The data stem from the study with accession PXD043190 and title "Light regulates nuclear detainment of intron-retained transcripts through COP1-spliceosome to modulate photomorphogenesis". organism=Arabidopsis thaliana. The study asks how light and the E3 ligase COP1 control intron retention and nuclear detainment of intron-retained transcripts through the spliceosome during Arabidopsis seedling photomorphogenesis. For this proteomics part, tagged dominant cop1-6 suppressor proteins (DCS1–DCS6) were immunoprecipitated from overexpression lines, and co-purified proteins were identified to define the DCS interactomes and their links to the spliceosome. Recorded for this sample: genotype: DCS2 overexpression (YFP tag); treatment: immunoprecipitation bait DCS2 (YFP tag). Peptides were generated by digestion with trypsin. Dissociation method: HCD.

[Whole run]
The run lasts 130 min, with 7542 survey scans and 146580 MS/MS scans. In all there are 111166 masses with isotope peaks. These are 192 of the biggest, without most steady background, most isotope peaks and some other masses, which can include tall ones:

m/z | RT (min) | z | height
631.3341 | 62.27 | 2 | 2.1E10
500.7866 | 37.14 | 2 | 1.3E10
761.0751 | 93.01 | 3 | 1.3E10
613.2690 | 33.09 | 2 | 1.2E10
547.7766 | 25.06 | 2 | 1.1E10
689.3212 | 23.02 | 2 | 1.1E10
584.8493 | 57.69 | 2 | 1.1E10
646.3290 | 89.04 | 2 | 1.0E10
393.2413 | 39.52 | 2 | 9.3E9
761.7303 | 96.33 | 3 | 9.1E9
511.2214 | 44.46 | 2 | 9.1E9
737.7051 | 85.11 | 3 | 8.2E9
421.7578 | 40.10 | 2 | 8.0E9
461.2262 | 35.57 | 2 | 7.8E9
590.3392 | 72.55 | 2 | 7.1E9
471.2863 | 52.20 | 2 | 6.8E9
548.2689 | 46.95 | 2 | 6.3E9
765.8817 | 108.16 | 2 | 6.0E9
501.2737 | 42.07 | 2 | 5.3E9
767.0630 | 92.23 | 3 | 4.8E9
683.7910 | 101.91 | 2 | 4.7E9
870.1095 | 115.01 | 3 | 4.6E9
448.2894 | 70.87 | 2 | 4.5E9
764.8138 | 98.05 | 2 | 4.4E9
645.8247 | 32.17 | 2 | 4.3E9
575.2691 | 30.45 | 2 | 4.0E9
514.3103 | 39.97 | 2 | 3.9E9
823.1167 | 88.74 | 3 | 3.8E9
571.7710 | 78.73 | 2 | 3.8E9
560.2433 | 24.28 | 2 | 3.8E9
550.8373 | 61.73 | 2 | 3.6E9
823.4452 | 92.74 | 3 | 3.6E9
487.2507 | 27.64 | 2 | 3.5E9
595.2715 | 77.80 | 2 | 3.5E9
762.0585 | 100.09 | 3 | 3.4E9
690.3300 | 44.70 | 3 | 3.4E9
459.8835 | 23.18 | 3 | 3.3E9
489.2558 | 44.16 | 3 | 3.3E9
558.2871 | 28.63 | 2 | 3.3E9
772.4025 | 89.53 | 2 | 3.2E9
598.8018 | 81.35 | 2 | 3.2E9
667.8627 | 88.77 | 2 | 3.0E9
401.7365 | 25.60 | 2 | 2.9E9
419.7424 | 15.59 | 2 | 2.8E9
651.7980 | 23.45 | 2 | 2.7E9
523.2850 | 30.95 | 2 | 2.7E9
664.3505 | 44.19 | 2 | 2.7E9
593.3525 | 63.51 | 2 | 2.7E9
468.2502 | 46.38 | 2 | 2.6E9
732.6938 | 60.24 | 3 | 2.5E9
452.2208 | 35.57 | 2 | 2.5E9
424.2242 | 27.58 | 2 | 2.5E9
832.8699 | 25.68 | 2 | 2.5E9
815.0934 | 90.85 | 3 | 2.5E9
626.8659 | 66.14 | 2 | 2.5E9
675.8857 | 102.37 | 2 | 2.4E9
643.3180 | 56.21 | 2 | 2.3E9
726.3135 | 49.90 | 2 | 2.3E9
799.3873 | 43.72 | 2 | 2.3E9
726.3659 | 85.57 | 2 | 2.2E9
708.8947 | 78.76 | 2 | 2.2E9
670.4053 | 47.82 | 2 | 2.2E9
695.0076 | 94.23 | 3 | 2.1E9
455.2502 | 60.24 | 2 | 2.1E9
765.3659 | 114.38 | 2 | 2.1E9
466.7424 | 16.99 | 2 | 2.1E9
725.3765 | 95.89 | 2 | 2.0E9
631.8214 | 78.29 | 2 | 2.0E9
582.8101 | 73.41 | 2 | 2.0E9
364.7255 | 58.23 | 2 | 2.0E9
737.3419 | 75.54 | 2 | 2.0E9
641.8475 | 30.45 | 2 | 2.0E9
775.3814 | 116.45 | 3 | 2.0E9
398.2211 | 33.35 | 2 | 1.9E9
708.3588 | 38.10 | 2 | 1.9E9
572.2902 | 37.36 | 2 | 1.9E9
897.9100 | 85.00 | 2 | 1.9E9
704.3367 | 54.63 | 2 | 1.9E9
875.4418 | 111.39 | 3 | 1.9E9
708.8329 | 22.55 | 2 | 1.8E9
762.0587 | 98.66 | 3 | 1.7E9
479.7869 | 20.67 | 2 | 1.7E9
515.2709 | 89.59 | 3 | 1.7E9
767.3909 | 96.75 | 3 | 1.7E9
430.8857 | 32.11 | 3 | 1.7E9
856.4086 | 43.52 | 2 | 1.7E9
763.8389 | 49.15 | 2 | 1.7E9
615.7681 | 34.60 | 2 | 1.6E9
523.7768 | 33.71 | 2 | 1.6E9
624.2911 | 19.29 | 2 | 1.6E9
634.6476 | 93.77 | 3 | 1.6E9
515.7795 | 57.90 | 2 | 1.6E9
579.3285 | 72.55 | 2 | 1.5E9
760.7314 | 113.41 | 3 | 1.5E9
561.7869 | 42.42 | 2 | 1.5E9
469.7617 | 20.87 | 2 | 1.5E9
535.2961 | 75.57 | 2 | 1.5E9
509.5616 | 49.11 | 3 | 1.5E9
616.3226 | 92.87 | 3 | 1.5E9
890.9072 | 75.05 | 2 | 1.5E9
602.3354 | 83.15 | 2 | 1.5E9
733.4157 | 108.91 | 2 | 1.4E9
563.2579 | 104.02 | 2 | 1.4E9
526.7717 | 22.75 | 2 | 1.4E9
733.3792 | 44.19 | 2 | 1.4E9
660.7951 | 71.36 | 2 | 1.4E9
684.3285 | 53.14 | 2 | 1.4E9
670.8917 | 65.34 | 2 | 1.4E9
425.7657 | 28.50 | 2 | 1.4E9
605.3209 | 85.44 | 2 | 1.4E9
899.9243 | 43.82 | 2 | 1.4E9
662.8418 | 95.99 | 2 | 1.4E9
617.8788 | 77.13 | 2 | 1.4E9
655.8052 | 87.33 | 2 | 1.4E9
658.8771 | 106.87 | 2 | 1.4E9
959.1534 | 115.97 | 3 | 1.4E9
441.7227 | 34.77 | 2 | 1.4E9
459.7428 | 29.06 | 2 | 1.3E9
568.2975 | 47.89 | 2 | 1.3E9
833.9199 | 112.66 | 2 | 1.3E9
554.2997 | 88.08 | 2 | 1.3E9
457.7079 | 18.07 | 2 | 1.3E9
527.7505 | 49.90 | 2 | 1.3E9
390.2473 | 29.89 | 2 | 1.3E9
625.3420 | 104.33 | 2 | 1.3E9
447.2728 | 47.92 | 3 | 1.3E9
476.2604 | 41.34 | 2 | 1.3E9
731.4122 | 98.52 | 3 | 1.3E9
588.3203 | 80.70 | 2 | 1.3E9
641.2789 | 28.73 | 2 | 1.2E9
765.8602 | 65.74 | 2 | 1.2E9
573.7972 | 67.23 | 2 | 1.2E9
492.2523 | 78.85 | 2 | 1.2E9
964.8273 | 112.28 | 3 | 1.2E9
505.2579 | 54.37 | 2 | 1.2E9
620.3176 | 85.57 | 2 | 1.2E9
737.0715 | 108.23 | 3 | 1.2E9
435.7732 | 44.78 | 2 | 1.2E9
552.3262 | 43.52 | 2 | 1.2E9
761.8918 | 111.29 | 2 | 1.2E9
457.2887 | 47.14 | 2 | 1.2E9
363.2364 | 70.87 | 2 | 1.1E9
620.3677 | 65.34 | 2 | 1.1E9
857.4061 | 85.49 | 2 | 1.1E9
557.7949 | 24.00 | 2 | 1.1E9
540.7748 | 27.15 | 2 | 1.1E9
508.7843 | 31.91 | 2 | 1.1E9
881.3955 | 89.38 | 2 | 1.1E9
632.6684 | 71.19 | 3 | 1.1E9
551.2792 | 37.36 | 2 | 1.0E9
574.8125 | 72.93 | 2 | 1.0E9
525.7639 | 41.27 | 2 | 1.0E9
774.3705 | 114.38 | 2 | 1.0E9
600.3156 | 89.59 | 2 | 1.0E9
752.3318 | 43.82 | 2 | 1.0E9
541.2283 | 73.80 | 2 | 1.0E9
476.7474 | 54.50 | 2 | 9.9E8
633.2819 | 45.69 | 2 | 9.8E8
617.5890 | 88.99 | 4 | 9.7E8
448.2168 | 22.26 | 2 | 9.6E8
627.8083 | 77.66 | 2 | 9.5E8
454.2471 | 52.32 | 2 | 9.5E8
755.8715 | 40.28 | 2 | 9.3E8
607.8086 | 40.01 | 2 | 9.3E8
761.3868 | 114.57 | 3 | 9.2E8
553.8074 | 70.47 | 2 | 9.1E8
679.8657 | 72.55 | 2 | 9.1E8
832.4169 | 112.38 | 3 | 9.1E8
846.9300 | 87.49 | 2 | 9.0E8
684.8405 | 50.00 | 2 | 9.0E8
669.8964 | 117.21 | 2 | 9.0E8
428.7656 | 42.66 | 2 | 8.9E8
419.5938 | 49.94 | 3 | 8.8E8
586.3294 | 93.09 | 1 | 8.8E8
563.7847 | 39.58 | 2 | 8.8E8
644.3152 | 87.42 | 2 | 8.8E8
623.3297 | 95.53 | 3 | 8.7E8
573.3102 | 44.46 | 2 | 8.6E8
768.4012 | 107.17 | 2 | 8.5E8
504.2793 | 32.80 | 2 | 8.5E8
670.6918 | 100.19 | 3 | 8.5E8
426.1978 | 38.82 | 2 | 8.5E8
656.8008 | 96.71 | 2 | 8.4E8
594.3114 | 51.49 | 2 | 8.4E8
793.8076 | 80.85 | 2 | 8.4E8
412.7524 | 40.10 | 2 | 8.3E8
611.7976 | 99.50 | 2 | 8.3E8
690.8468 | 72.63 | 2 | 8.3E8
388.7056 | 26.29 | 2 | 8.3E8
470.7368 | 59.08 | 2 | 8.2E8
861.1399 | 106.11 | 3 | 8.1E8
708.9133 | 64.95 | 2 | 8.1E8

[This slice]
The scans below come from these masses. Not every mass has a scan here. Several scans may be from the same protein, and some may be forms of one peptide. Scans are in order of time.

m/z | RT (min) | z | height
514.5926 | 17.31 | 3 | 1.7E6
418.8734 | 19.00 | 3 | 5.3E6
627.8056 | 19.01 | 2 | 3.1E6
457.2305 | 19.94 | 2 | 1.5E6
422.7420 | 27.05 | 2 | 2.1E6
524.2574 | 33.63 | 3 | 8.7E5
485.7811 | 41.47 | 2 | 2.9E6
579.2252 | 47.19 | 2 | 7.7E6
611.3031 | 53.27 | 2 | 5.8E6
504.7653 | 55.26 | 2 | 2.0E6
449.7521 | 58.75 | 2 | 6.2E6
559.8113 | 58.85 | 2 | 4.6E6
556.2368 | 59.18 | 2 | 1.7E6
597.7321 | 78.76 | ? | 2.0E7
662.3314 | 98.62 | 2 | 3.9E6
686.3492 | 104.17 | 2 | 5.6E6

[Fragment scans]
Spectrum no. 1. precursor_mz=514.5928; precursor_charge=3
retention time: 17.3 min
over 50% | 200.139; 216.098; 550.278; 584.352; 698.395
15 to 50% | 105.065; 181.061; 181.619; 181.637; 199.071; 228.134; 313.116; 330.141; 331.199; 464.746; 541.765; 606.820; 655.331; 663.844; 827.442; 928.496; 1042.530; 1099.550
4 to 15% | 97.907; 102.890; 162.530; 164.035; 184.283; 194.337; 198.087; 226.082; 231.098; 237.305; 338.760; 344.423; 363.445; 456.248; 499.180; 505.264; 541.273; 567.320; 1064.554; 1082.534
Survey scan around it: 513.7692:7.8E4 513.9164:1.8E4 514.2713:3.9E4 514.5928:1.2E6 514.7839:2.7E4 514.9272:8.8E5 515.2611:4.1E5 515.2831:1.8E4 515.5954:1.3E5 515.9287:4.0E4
Annotated peaks: 331.20 is y3 | 584.35 is y5 | 698.40 is y6 | 827.44 is y7 | 464.75 is y8++ | 1042.53 is y9 | 1099.55 is y10 | 550.28 is y10++ | 606.82 is y11++ | 663.84 is y12++ | 216.10 is b2 | 330.14 is b3 | 567.32 is y5-NH3 | 541.27 is y10-H2O++ | 541.77 is y10-NH3++ | 655.33 is y12-NH3++ | 198.09 is b2-H2O | 199.07 is b2-NH3 | 313.12 is b3-NH3 | 200.14 is int(NL-CO) | 228.13 is int(NL) | 231.10 is int(TE)
Peptide call: SQNLGNTENPRPSK - 99%

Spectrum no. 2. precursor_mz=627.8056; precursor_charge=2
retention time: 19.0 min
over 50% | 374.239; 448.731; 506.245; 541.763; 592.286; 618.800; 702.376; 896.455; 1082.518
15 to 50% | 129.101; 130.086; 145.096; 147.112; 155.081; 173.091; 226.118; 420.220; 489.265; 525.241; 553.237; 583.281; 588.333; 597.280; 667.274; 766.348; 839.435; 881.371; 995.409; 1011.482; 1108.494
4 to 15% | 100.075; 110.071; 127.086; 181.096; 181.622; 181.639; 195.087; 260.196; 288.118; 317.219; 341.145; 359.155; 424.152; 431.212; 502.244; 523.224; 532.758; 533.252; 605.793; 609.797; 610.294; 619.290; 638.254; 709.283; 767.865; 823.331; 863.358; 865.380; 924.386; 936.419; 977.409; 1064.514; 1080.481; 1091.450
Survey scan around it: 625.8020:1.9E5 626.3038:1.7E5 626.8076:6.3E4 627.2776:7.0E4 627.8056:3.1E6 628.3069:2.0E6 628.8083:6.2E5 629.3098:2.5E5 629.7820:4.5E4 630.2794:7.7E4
Annotated peaks: 147.11 is y1 | 260.20 is y2 | 317.22 is y3 | 374.24 is y4 | 489.27 is y5 | 588.33 is y6 | 702.38 is y7 | 839.44 is y8 | 420.22 is y8++ | 896.46 is y9 | 448.73 is y9++ | 1011.48 is y10 | 506.25 is y10++ | 1082.52 is y11 | 541.76 is y11++ | 592.29 is y12++ | 173.09 is b2 | 359.16 is b4 | 553.24 is b6 | 667.27 is b7 | 766.35 is b8 | 881.37 is b9 | 995.41 is b11 | 1108.49 is b12 | 129.10 is y1-H2O | 130.09 is y1-NH3 | 1064.51 is y11-H2O | 532.76 is y11-H2O++ | 533.25 is y11-NH3++ | 583.28 is y12-H2O++ | 155.08 is b2-H2O | 226.12 is b3-H2O | 341.15 is b4-H2O | 863.36 is b9-H2O | 977.41 is b11-H2O | 145.10 is a2 | 525.24 is a6 | 618.80 is p-H2O++ | 619.29 is p-NH3++ | 195.09 is int(GH) | 288.12 is int(TAD) | 110.07 is imm. H
Peptide call: ATADGHNVDGGLK - 99%

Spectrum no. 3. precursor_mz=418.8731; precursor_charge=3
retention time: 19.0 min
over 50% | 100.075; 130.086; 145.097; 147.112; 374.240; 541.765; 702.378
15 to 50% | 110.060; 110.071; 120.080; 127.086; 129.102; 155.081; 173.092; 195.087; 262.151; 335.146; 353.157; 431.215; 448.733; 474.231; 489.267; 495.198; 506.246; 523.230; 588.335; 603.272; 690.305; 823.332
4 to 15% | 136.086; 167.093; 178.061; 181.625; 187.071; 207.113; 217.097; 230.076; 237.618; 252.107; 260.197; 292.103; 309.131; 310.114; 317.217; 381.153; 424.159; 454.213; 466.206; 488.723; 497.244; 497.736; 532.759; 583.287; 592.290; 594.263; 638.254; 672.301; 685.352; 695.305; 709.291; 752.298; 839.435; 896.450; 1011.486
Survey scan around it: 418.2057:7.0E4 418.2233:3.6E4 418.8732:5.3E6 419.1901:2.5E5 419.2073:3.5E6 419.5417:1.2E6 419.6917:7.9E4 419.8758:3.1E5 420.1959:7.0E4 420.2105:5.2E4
The same neutral mass as scan 2, at another charge and at about the same time. Shared peaks include that scan's y6, y7, y8, y9++, y10, y10++, y11++ and y12++.
Annotated peaks: 147.11 is y1 | 260.20 is y2 | 317.22 is y3 | 374.24 is y4 | 489.27 is y5 | 588.34 is y6 | 702.38 is y7 | 839.44 is y8 | 448.73 is y9++ | 1011.49 is y10 | 506.25 is y10++ | 541.77 is y11++ | 592.29 is y12++ | 173.09 is b2 | 129.10 is y1-H2O | 130.09 is y1-NH3 | 685.35 is y7-NH3 | 497.24 is y10-H2O++ | 497.74 is y10-NH3++ | 532.76 is y11-H2O++ | 583.29 is y12-H2O++ | 155.08 is b2-H2O | 145.10 is a2 | 167.09 is int(GH-CO) | 187.07 is int(AD) | 195.09 is int(GH) | 230.08 is int(DGG) | 252.11 is int(HN) | 309.13 is int(GHN) | 310.11 is int(DGH) | 381.15 is int(ADGH) | 424.16 is int(DGHN) | 466.21 is int(HNVD) | 110.07 is imm. H
Peptide call: ATADGHNVDGGLK - 99%

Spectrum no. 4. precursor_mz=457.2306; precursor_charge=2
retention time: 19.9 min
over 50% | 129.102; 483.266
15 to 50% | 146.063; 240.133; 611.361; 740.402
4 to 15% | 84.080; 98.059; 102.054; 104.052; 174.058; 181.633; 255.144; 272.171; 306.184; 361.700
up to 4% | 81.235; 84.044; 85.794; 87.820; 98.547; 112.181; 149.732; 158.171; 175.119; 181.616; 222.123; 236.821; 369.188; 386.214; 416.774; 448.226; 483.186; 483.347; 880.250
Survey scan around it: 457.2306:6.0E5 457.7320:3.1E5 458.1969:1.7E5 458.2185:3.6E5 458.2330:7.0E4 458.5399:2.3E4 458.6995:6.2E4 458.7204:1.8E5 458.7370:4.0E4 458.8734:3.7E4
Annotated peaks: 175.12 is y1 | 272.17 is y2 | 386.21 is y3 | 483.27 is y4 | 611.36 is y5 | 306.18 is y5++ | 740.40 is y6 | 174.06 is b1 | 255.14 is y2-NH3 | 369.19 is y3-NH3 | 361.70 is y6-H2O++ | 146.06 is a1 | 448.23 is p-H2O++ | 84.04 is imm. E-H2O | 84.08 is imm. K-NH3 | 102.05 is imm. E | 104.05 is imm. M
Peptide call: [Acetyl]-MEKPNPR - 99%

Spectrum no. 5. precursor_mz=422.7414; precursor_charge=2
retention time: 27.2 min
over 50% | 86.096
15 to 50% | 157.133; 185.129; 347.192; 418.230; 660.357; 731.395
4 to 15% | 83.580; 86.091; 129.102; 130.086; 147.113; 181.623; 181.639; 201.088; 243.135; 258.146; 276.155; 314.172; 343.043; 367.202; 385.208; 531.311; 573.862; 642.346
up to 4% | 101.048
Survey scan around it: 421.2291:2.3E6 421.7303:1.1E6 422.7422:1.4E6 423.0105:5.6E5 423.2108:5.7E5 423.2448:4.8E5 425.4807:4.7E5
Annotated peaks: 147.11 is y1 | 276.16 is y2 | 347.19 is y3 | 418.23 is y4 | 531.31 is y5 | 660.36 is y6 | 731.40 is y7 | 185.13 is b2 | 314.17 is b3 | 129.10 is y1-H2O | 130.09 is y1-NH3 | 258.15 is y2-H2O | 642.35 is y6-H2O | 157.13 is a2 | 201.09 is int(AE) | 243.14 is int(EL) | 385.21 is int(AELA) | 86.10 is imm. L/I
Peptide call: LAELAAEK - 95%

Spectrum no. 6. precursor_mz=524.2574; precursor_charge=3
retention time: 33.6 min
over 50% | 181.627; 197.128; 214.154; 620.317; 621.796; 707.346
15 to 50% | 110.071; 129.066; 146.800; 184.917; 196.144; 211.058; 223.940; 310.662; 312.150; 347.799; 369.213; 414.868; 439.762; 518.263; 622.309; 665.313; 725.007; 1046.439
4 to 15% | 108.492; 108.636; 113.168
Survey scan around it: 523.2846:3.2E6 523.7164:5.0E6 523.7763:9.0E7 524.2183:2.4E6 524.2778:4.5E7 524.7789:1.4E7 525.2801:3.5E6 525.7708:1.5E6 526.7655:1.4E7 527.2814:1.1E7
Annotated peaks: 620.32 is y5 | 310.66 is y5++ | 707.35 is y6 | 621.80 is y11++ | 414.87 is y11+++ | 665.31 is y12++ | 214.15 is a2 | 197.13 is int(PV) | 110.07 is imm. H
Peptide call: QISPVDSHSPYGQR - 90%

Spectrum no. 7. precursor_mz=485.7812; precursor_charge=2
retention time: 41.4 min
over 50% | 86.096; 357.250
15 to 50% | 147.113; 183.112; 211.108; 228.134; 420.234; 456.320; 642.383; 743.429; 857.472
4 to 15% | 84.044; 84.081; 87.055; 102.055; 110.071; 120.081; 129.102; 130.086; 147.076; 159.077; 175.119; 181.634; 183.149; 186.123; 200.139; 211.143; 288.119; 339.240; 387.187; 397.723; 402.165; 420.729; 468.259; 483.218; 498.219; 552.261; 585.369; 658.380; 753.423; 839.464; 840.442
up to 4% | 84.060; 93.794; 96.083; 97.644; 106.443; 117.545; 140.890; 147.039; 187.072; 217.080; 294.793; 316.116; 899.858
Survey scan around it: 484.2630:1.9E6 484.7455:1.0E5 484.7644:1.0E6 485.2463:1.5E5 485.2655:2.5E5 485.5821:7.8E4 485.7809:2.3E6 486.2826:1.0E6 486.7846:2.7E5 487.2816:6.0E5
Annotated peaks: 147.11 is y1 | 357.25 is y3 | 456.32 is y4 | 642.38 is y6 | 743.43 is y7 | 857.47 is y8 | 228.13 is b2 | 129.10 is y1-H2O | 130.09 is y1-NH3 | 339.24 is y3-H2O | 839.46 is y8-H2O | 840.44 is y8-NH3 | 420.23 is y8-H2O++ | 420.73 is y8-NH3++ | 211.11 is b2-NH3 | 498.22 is b5-NH3 | 200.14 is a2 | 159.08 is int(TG) | 183.15 is int(PI-CO) | 187.07 is int(GE) | 211.14 is int(PI) | 288.12 is int(TGE) | 387.19 is int(TGEV) | 402.17 is int(NTGE) | 84.04 is imm. E-H2O | 84.08 is imm. K-NH3 | 86.10 is imm. L/I | 87.06 is imm. N | 102.06 is imm. E
Peptide call: LNTGEVPIK - 99%

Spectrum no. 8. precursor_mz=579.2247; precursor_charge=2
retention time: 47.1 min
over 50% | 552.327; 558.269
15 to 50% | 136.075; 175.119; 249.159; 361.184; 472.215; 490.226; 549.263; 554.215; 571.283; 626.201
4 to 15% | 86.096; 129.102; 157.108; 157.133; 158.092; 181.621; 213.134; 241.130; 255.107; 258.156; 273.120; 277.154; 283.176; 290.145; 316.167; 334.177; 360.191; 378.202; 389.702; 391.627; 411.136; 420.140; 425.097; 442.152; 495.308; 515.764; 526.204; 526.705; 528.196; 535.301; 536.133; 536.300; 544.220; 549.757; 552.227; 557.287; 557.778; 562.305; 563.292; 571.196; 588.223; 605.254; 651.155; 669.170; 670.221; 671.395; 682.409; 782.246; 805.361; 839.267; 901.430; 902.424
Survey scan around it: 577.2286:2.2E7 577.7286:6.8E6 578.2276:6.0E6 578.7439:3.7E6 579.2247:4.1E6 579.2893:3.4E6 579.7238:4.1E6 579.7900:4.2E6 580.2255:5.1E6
Annotated peaks: no assignments
Peptide call: no peptide assigned

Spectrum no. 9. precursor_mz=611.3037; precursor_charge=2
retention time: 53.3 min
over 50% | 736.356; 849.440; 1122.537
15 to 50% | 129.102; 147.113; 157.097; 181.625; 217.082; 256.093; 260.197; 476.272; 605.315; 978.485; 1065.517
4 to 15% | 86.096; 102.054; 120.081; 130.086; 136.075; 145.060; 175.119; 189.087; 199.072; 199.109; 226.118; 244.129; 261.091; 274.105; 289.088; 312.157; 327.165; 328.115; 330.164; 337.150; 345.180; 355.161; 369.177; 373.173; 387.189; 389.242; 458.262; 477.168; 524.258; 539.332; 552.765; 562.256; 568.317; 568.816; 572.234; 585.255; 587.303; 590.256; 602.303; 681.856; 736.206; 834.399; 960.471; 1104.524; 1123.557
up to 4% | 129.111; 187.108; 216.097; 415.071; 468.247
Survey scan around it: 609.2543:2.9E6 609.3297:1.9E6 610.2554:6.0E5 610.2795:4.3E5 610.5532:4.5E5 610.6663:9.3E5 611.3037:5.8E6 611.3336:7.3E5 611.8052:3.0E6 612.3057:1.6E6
Annotated peaks: 147.11 is y1 | 260.20 is y2 | 389.24 is y3 | 476.27 is y4 | 605.32 is y5 | 736.36 is y6 | 849.44 is y7 | 978.49 is y8 | 1065.52 is y9 | 1122.54 is y10 | 157.10 is b2 | 244.13 is b3 | 373.17 is b4 | 130.09 is y1-NH3 | 458.26 is y4-H2O | 587.30 is y5-H2O | 960.47 is y8-H2O | 524.26 is y9-H2O++ | 1104.52 is y10-H2O | 552.77 is y10-H2O++ | 226.12 is b3-H2O | 355.16 is b4-H2O | 468.25 is b5-H2O | 129.10 is a2 | 345.18 is a4 | 602.30 is p-H2O++ | 145.06 is int(GS) | 189.09 is int(SE-CO) | 199.07 is int(SE-H2O) | 217.08 is int(SE) | 256.09 is int(GSE-H2O) | 261.09 is int(ME) | 274.11 is int(GSE) | 312.16 is int(SEL-H2O) | 330.16 is int(SEL) | 387.19 is int(GSEL) | 477.17 is int(MESE) | 86.10 is imm. L/I | 102.05 is imm. E
Peptide call: VGSELMESEIK - 99%

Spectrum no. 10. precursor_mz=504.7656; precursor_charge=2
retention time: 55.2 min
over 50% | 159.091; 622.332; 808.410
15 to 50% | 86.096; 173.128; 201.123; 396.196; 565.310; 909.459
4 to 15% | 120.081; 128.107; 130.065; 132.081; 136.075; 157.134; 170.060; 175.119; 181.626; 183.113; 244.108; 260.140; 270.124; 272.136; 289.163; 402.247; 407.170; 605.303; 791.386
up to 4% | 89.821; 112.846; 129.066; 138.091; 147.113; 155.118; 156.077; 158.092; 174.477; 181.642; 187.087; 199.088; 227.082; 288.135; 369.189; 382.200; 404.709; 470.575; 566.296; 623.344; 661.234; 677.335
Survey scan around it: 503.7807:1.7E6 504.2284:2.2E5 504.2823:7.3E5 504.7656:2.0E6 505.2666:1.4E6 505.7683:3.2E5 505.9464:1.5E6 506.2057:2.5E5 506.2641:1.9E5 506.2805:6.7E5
Annotated peaks: 175.12 is y1 | 289.16 is y2 | 402.25 is y3 | 565.31 is y4 | 622.33 is y5 | 808.41 is y6 | 404.71 is y6++ | 909.46 is y7 | 201.12 is b2 | 158.09 is y1-NH3 | 272.14 is y2-NH3 | 605.30 is y5-NH3 | 791.39 is y6-NH3 | 396.20 is y6-NH3++ | 183.11 is b2-H2O | 369.19 is b3-H2O | 173.13 is a2 | 244.11 is int(WG) | 260.14 is int(TW-CO) | 270.12 is int(TW-H2O) | 288.14 is int(TW) | 407.17 is int(WGY) | 86.10 is imm. L/I | 136.08 is imm. Y | 159.09 is imm. W
Peptide call: VTWGYINR - 99%

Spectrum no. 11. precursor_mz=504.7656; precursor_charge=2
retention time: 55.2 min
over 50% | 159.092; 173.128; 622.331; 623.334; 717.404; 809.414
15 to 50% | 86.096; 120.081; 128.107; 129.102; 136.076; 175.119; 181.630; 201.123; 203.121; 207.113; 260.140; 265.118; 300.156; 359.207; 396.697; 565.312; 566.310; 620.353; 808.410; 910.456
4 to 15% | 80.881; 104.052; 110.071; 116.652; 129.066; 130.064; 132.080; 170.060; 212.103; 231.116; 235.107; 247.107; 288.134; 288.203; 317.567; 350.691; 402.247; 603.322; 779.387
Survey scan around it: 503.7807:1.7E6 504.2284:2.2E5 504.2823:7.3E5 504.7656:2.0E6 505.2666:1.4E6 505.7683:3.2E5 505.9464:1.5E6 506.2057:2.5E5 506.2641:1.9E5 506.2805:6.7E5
The same precursor as scan 10 and at about the same time. The peaks in common include that scan's b2, y1, y3, y4, y5 and y6.
Annotated peaks: 175.12 is y1 | 402.25 is y3 | 565.31 is y4 | 622.33 is y5 | 808.41 is y6 | 201.12 is b2 | 173.13 is a2 | 359.21 is a3 | 86.10 is imm. L/I | 136.08 is imm. Y | 159.09 is imm. W
Peptide call: VTWGYINR - 98%

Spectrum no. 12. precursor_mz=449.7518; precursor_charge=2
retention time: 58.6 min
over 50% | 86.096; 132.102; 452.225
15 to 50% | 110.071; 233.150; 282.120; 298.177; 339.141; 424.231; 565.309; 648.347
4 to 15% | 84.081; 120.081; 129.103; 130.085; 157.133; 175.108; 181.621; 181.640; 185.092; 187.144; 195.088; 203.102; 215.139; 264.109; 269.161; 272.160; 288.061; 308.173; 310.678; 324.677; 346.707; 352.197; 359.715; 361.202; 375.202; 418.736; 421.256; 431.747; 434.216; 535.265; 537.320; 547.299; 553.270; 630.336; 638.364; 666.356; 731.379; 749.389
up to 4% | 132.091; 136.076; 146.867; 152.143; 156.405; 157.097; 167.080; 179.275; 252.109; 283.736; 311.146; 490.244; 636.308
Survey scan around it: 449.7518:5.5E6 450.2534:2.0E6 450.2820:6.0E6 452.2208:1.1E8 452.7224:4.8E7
Annotated peaks: 132.10 is y1 | 233.15 is y2 | 282.12 is b3 | 339.14 is b4 | 452.23 is b5 | 565.31 is b6 | 666.36 is b7 | 215.14 is y2-H2O | 264.11 is b3-H2O | 434.22 is b5-H2O | 547.30 is b6-H2O | 648.35 is b7-H2O | 324.68 is b7-H2O++ | 749.39 is b8-H2O | 375.20 is b8-H2O++ | 311.15 is a4 | 424.23 is a5 | 638.36 is a7 | 175.11 is int(TT-CO) | 185.09 is int(TT-H2O) | 195.09 is int(GH) | 203.10 is int(TT) | 252.11 is int(GHG) | 308.17 is int(HGL) | 421.26 is int(HGLL) | 86.10 is imm. L/I | 110.07 is imm. H
Peptide call: SGHGLLTTL - 99%

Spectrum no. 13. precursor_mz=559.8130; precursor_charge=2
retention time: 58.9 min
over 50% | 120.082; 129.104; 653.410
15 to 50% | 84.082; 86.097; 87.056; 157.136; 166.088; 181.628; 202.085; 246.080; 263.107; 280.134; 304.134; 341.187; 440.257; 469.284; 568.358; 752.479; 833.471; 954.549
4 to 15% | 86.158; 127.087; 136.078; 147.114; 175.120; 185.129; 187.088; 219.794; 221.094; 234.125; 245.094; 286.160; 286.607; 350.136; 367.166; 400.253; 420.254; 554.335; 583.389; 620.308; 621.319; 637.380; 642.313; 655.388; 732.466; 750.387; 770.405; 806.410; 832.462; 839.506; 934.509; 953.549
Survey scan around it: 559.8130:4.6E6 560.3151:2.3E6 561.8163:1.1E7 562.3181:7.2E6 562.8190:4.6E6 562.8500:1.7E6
Annotated peaks: 166.09 is y1 | 280.13 is y2 | 367.17 is y3 | 806.41 is y8 | 934.51 is y9 | 185.13 is b2 | 554.34 is b6 | 653.41 is b7 | 752.48 is b8 | 839.51 is b9 | 420.25 is b9++ | 953.55 is b10 | 263.11 is y2-NH3 | 350.14 is y3-NH3 | 157.14 is a2 | 202.09 is int(SN) | 341.19 is int(PSGV) | 440.26 is int(PSGVV) | 84.08 is imm. K-NH3 | 86.10 is imm. L/I | 87.06 is imm. N | 120.08 is imm. F
Peptide call: ALKPSGVVSNF - 99%

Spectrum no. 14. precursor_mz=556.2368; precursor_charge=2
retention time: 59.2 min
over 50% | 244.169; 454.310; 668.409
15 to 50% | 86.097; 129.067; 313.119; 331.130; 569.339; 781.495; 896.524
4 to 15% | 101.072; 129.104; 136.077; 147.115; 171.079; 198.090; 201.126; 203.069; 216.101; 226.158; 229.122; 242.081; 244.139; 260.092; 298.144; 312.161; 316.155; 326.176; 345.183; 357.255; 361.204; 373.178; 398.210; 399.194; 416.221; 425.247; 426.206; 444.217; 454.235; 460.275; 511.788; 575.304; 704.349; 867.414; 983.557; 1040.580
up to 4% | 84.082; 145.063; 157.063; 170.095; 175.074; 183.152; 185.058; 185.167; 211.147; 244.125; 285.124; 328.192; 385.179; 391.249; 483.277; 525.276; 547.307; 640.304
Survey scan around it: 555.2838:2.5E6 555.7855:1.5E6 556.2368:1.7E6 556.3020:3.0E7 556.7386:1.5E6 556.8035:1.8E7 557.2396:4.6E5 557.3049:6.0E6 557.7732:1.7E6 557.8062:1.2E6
Annotated peaks: 361.20 is y2 | 460.28 is y3 | 575.30 is y4 | 704.35 is y5 | 867.41 is y6 | 136.08 is imm. Y
Peptide call: EDYEDVWR - 90%
Looks chimeric with: AGSDLVDPLPK (2+, m/z 556.30): 129.07 is b2 | 147.12 is y1 | 216.10 is b3 | 244.17 is y2 | 331.13 is b4 | 357.26 is y3 | 444.22 is b5 | 454.31 is y4 | 569.34 is y5 | 668.41 is y6 | 781.50 is y7 | 896.52 is y8 | 983.56 is y9 | 1040.58 is y10

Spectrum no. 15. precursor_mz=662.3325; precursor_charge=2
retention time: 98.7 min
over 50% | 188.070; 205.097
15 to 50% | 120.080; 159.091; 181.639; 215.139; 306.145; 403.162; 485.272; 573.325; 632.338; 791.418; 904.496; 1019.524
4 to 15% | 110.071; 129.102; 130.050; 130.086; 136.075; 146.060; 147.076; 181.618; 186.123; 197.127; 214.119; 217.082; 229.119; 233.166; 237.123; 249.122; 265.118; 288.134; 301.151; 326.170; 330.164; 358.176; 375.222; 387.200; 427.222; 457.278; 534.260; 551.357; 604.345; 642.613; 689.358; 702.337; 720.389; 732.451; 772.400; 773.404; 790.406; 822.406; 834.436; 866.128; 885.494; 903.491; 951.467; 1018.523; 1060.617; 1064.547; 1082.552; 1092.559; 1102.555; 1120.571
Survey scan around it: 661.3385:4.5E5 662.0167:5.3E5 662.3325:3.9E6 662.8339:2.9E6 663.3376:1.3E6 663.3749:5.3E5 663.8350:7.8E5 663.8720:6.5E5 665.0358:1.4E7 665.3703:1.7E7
Annotated peaks: 205.10 is y1 | 306.15 is y2 | 534.26 is y4 | 186.12 is b2 | 301.15 is b3 | 485.27 is b5 | 632.34 is b6 | 689.36 is b7 | 790.41 is b8 | 903.49 is b9 | 1018.52 is b10 | 288.13 is y2-H2O | 403.16 is y3-H2O | 772.40 is b8-H2O | 387.20 is b8-NH3++ | 885.49 is b9-H2O | 1102.56 is b11-NH3 | 457.28 is a5 | 604.35 is a6 | 330.16 is int(TID) | 120.08 is imm. F | 159.09 is imm. W
Peptide call: KGDAIFGTIDTW - 99%

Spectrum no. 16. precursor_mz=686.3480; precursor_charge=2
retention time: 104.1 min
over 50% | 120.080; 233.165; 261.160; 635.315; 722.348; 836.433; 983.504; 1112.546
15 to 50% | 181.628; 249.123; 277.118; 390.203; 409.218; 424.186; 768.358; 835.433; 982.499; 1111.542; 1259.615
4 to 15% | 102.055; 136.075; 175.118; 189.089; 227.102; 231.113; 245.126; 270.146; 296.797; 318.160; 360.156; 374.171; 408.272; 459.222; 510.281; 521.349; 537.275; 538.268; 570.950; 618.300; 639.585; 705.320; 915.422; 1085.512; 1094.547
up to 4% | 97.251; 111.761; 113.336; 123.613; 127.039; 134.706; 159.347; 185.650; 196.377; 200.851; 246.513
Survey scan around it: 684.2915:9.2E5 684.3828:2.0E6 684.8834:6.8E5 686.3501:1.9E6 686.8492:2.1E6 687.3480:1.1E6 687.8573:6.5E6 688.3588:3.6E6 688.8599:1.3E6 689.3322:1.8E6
Annotated peaks: 175.12 is y1 | 409.22 is y3 | 538.27 is y4 | 635.32 is y5 | 318.16 is y5++ | 722.35 is y6 | 835.43 is y7 | 982.50 is y8 | 1111.54 is y9 | 261.16 is b2 | 390.20 is b3 | 537.28 is b4 | 245.13 is y2-NH3 | 705.32 is y6-NH3 | 233.17 is a2 | 227.10 is int(PE) | 249.12 is int(FE-CO) | 277.12 is int(FE) | 374.17 is int(PEF) | 424.19 is int(FEF) | 102.06 is imm. E | 120.08 is imm. F
Peptide call: IFEFLSPEFSR - 99%

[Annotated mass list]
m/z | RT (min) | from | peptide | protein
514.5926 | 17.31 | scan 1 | SQNLGNTENPRPSK | AOC1
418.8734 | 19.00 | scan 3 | ATADGHNVDGGLK | GLPK
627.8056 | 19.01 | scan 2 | ATADGHNVDGGLK | GLPK
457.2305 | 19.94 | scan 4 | [Acetyl]-MEKPNPR | CPK4
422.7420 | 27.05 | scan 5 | LAELAAEK | hypothetical protein (A0A7G2E9Y2) (or a close relative)
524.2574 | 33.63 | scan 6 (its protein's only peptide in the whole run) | QISPVDSHSPYGQR | Similarity to glucose inhibited division protein B (Q9FGA0) (rests on one peptide)
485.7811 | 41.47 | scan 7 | LNTGEVPIK | GLPK
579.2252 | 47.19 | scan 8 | unlabelled | -
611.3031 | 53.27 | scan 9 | VGSELMESEIK | CPK4 (or a close relative)
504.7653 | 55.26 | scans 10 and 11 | VTWGYINR | hypothetical protein (A0A7G2E9Y2)
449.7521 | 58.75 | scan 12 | SGHGLLTTL | GLPK
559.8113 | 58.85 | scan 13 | ALKPSGVVSNF | AOC1
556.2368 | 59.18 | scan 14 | EDYEDVWR | CPK4 (or a close relative)
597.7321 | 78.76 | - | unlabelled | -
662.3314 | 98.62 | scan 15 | KGDAIFGTIDTW | GLPK
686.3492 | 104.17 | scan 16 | IFEFLSPEFSR | At5g05200

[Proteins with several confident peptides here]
- Scans 1 and 13: 2 peptides of Allene oxide cyclase 1, chloroplastic (AOC1, Q9LS03). These scans cover residues 68-81 and 242-252 of its 254 residues.
- Scans 2, 3, 7, 12 and 15: 4 peptides of Glycerol kinase (GLPK, Q9M8L4). These scans cover residues 69-81, 165-176 and 282-299 of its 522 residues.
- Scans 4, 9 and 14: 3 peptides of Calcium-dependent protein kinase 4 (CPK4, Q38869). These scans cover residues 1-7, 65-72 and 358-368 of its 501 residues. 2 of the peptides could also come from a close relative.
- Scans 5, 10 and 11: 2 peptides of hypothetical protein (AT9943_LOCUS7035, A0A7G2E9Y2). These scans cover residues 197-204 and 392-399 of its 927 residues. 1 of the peptides could also come from a close relative.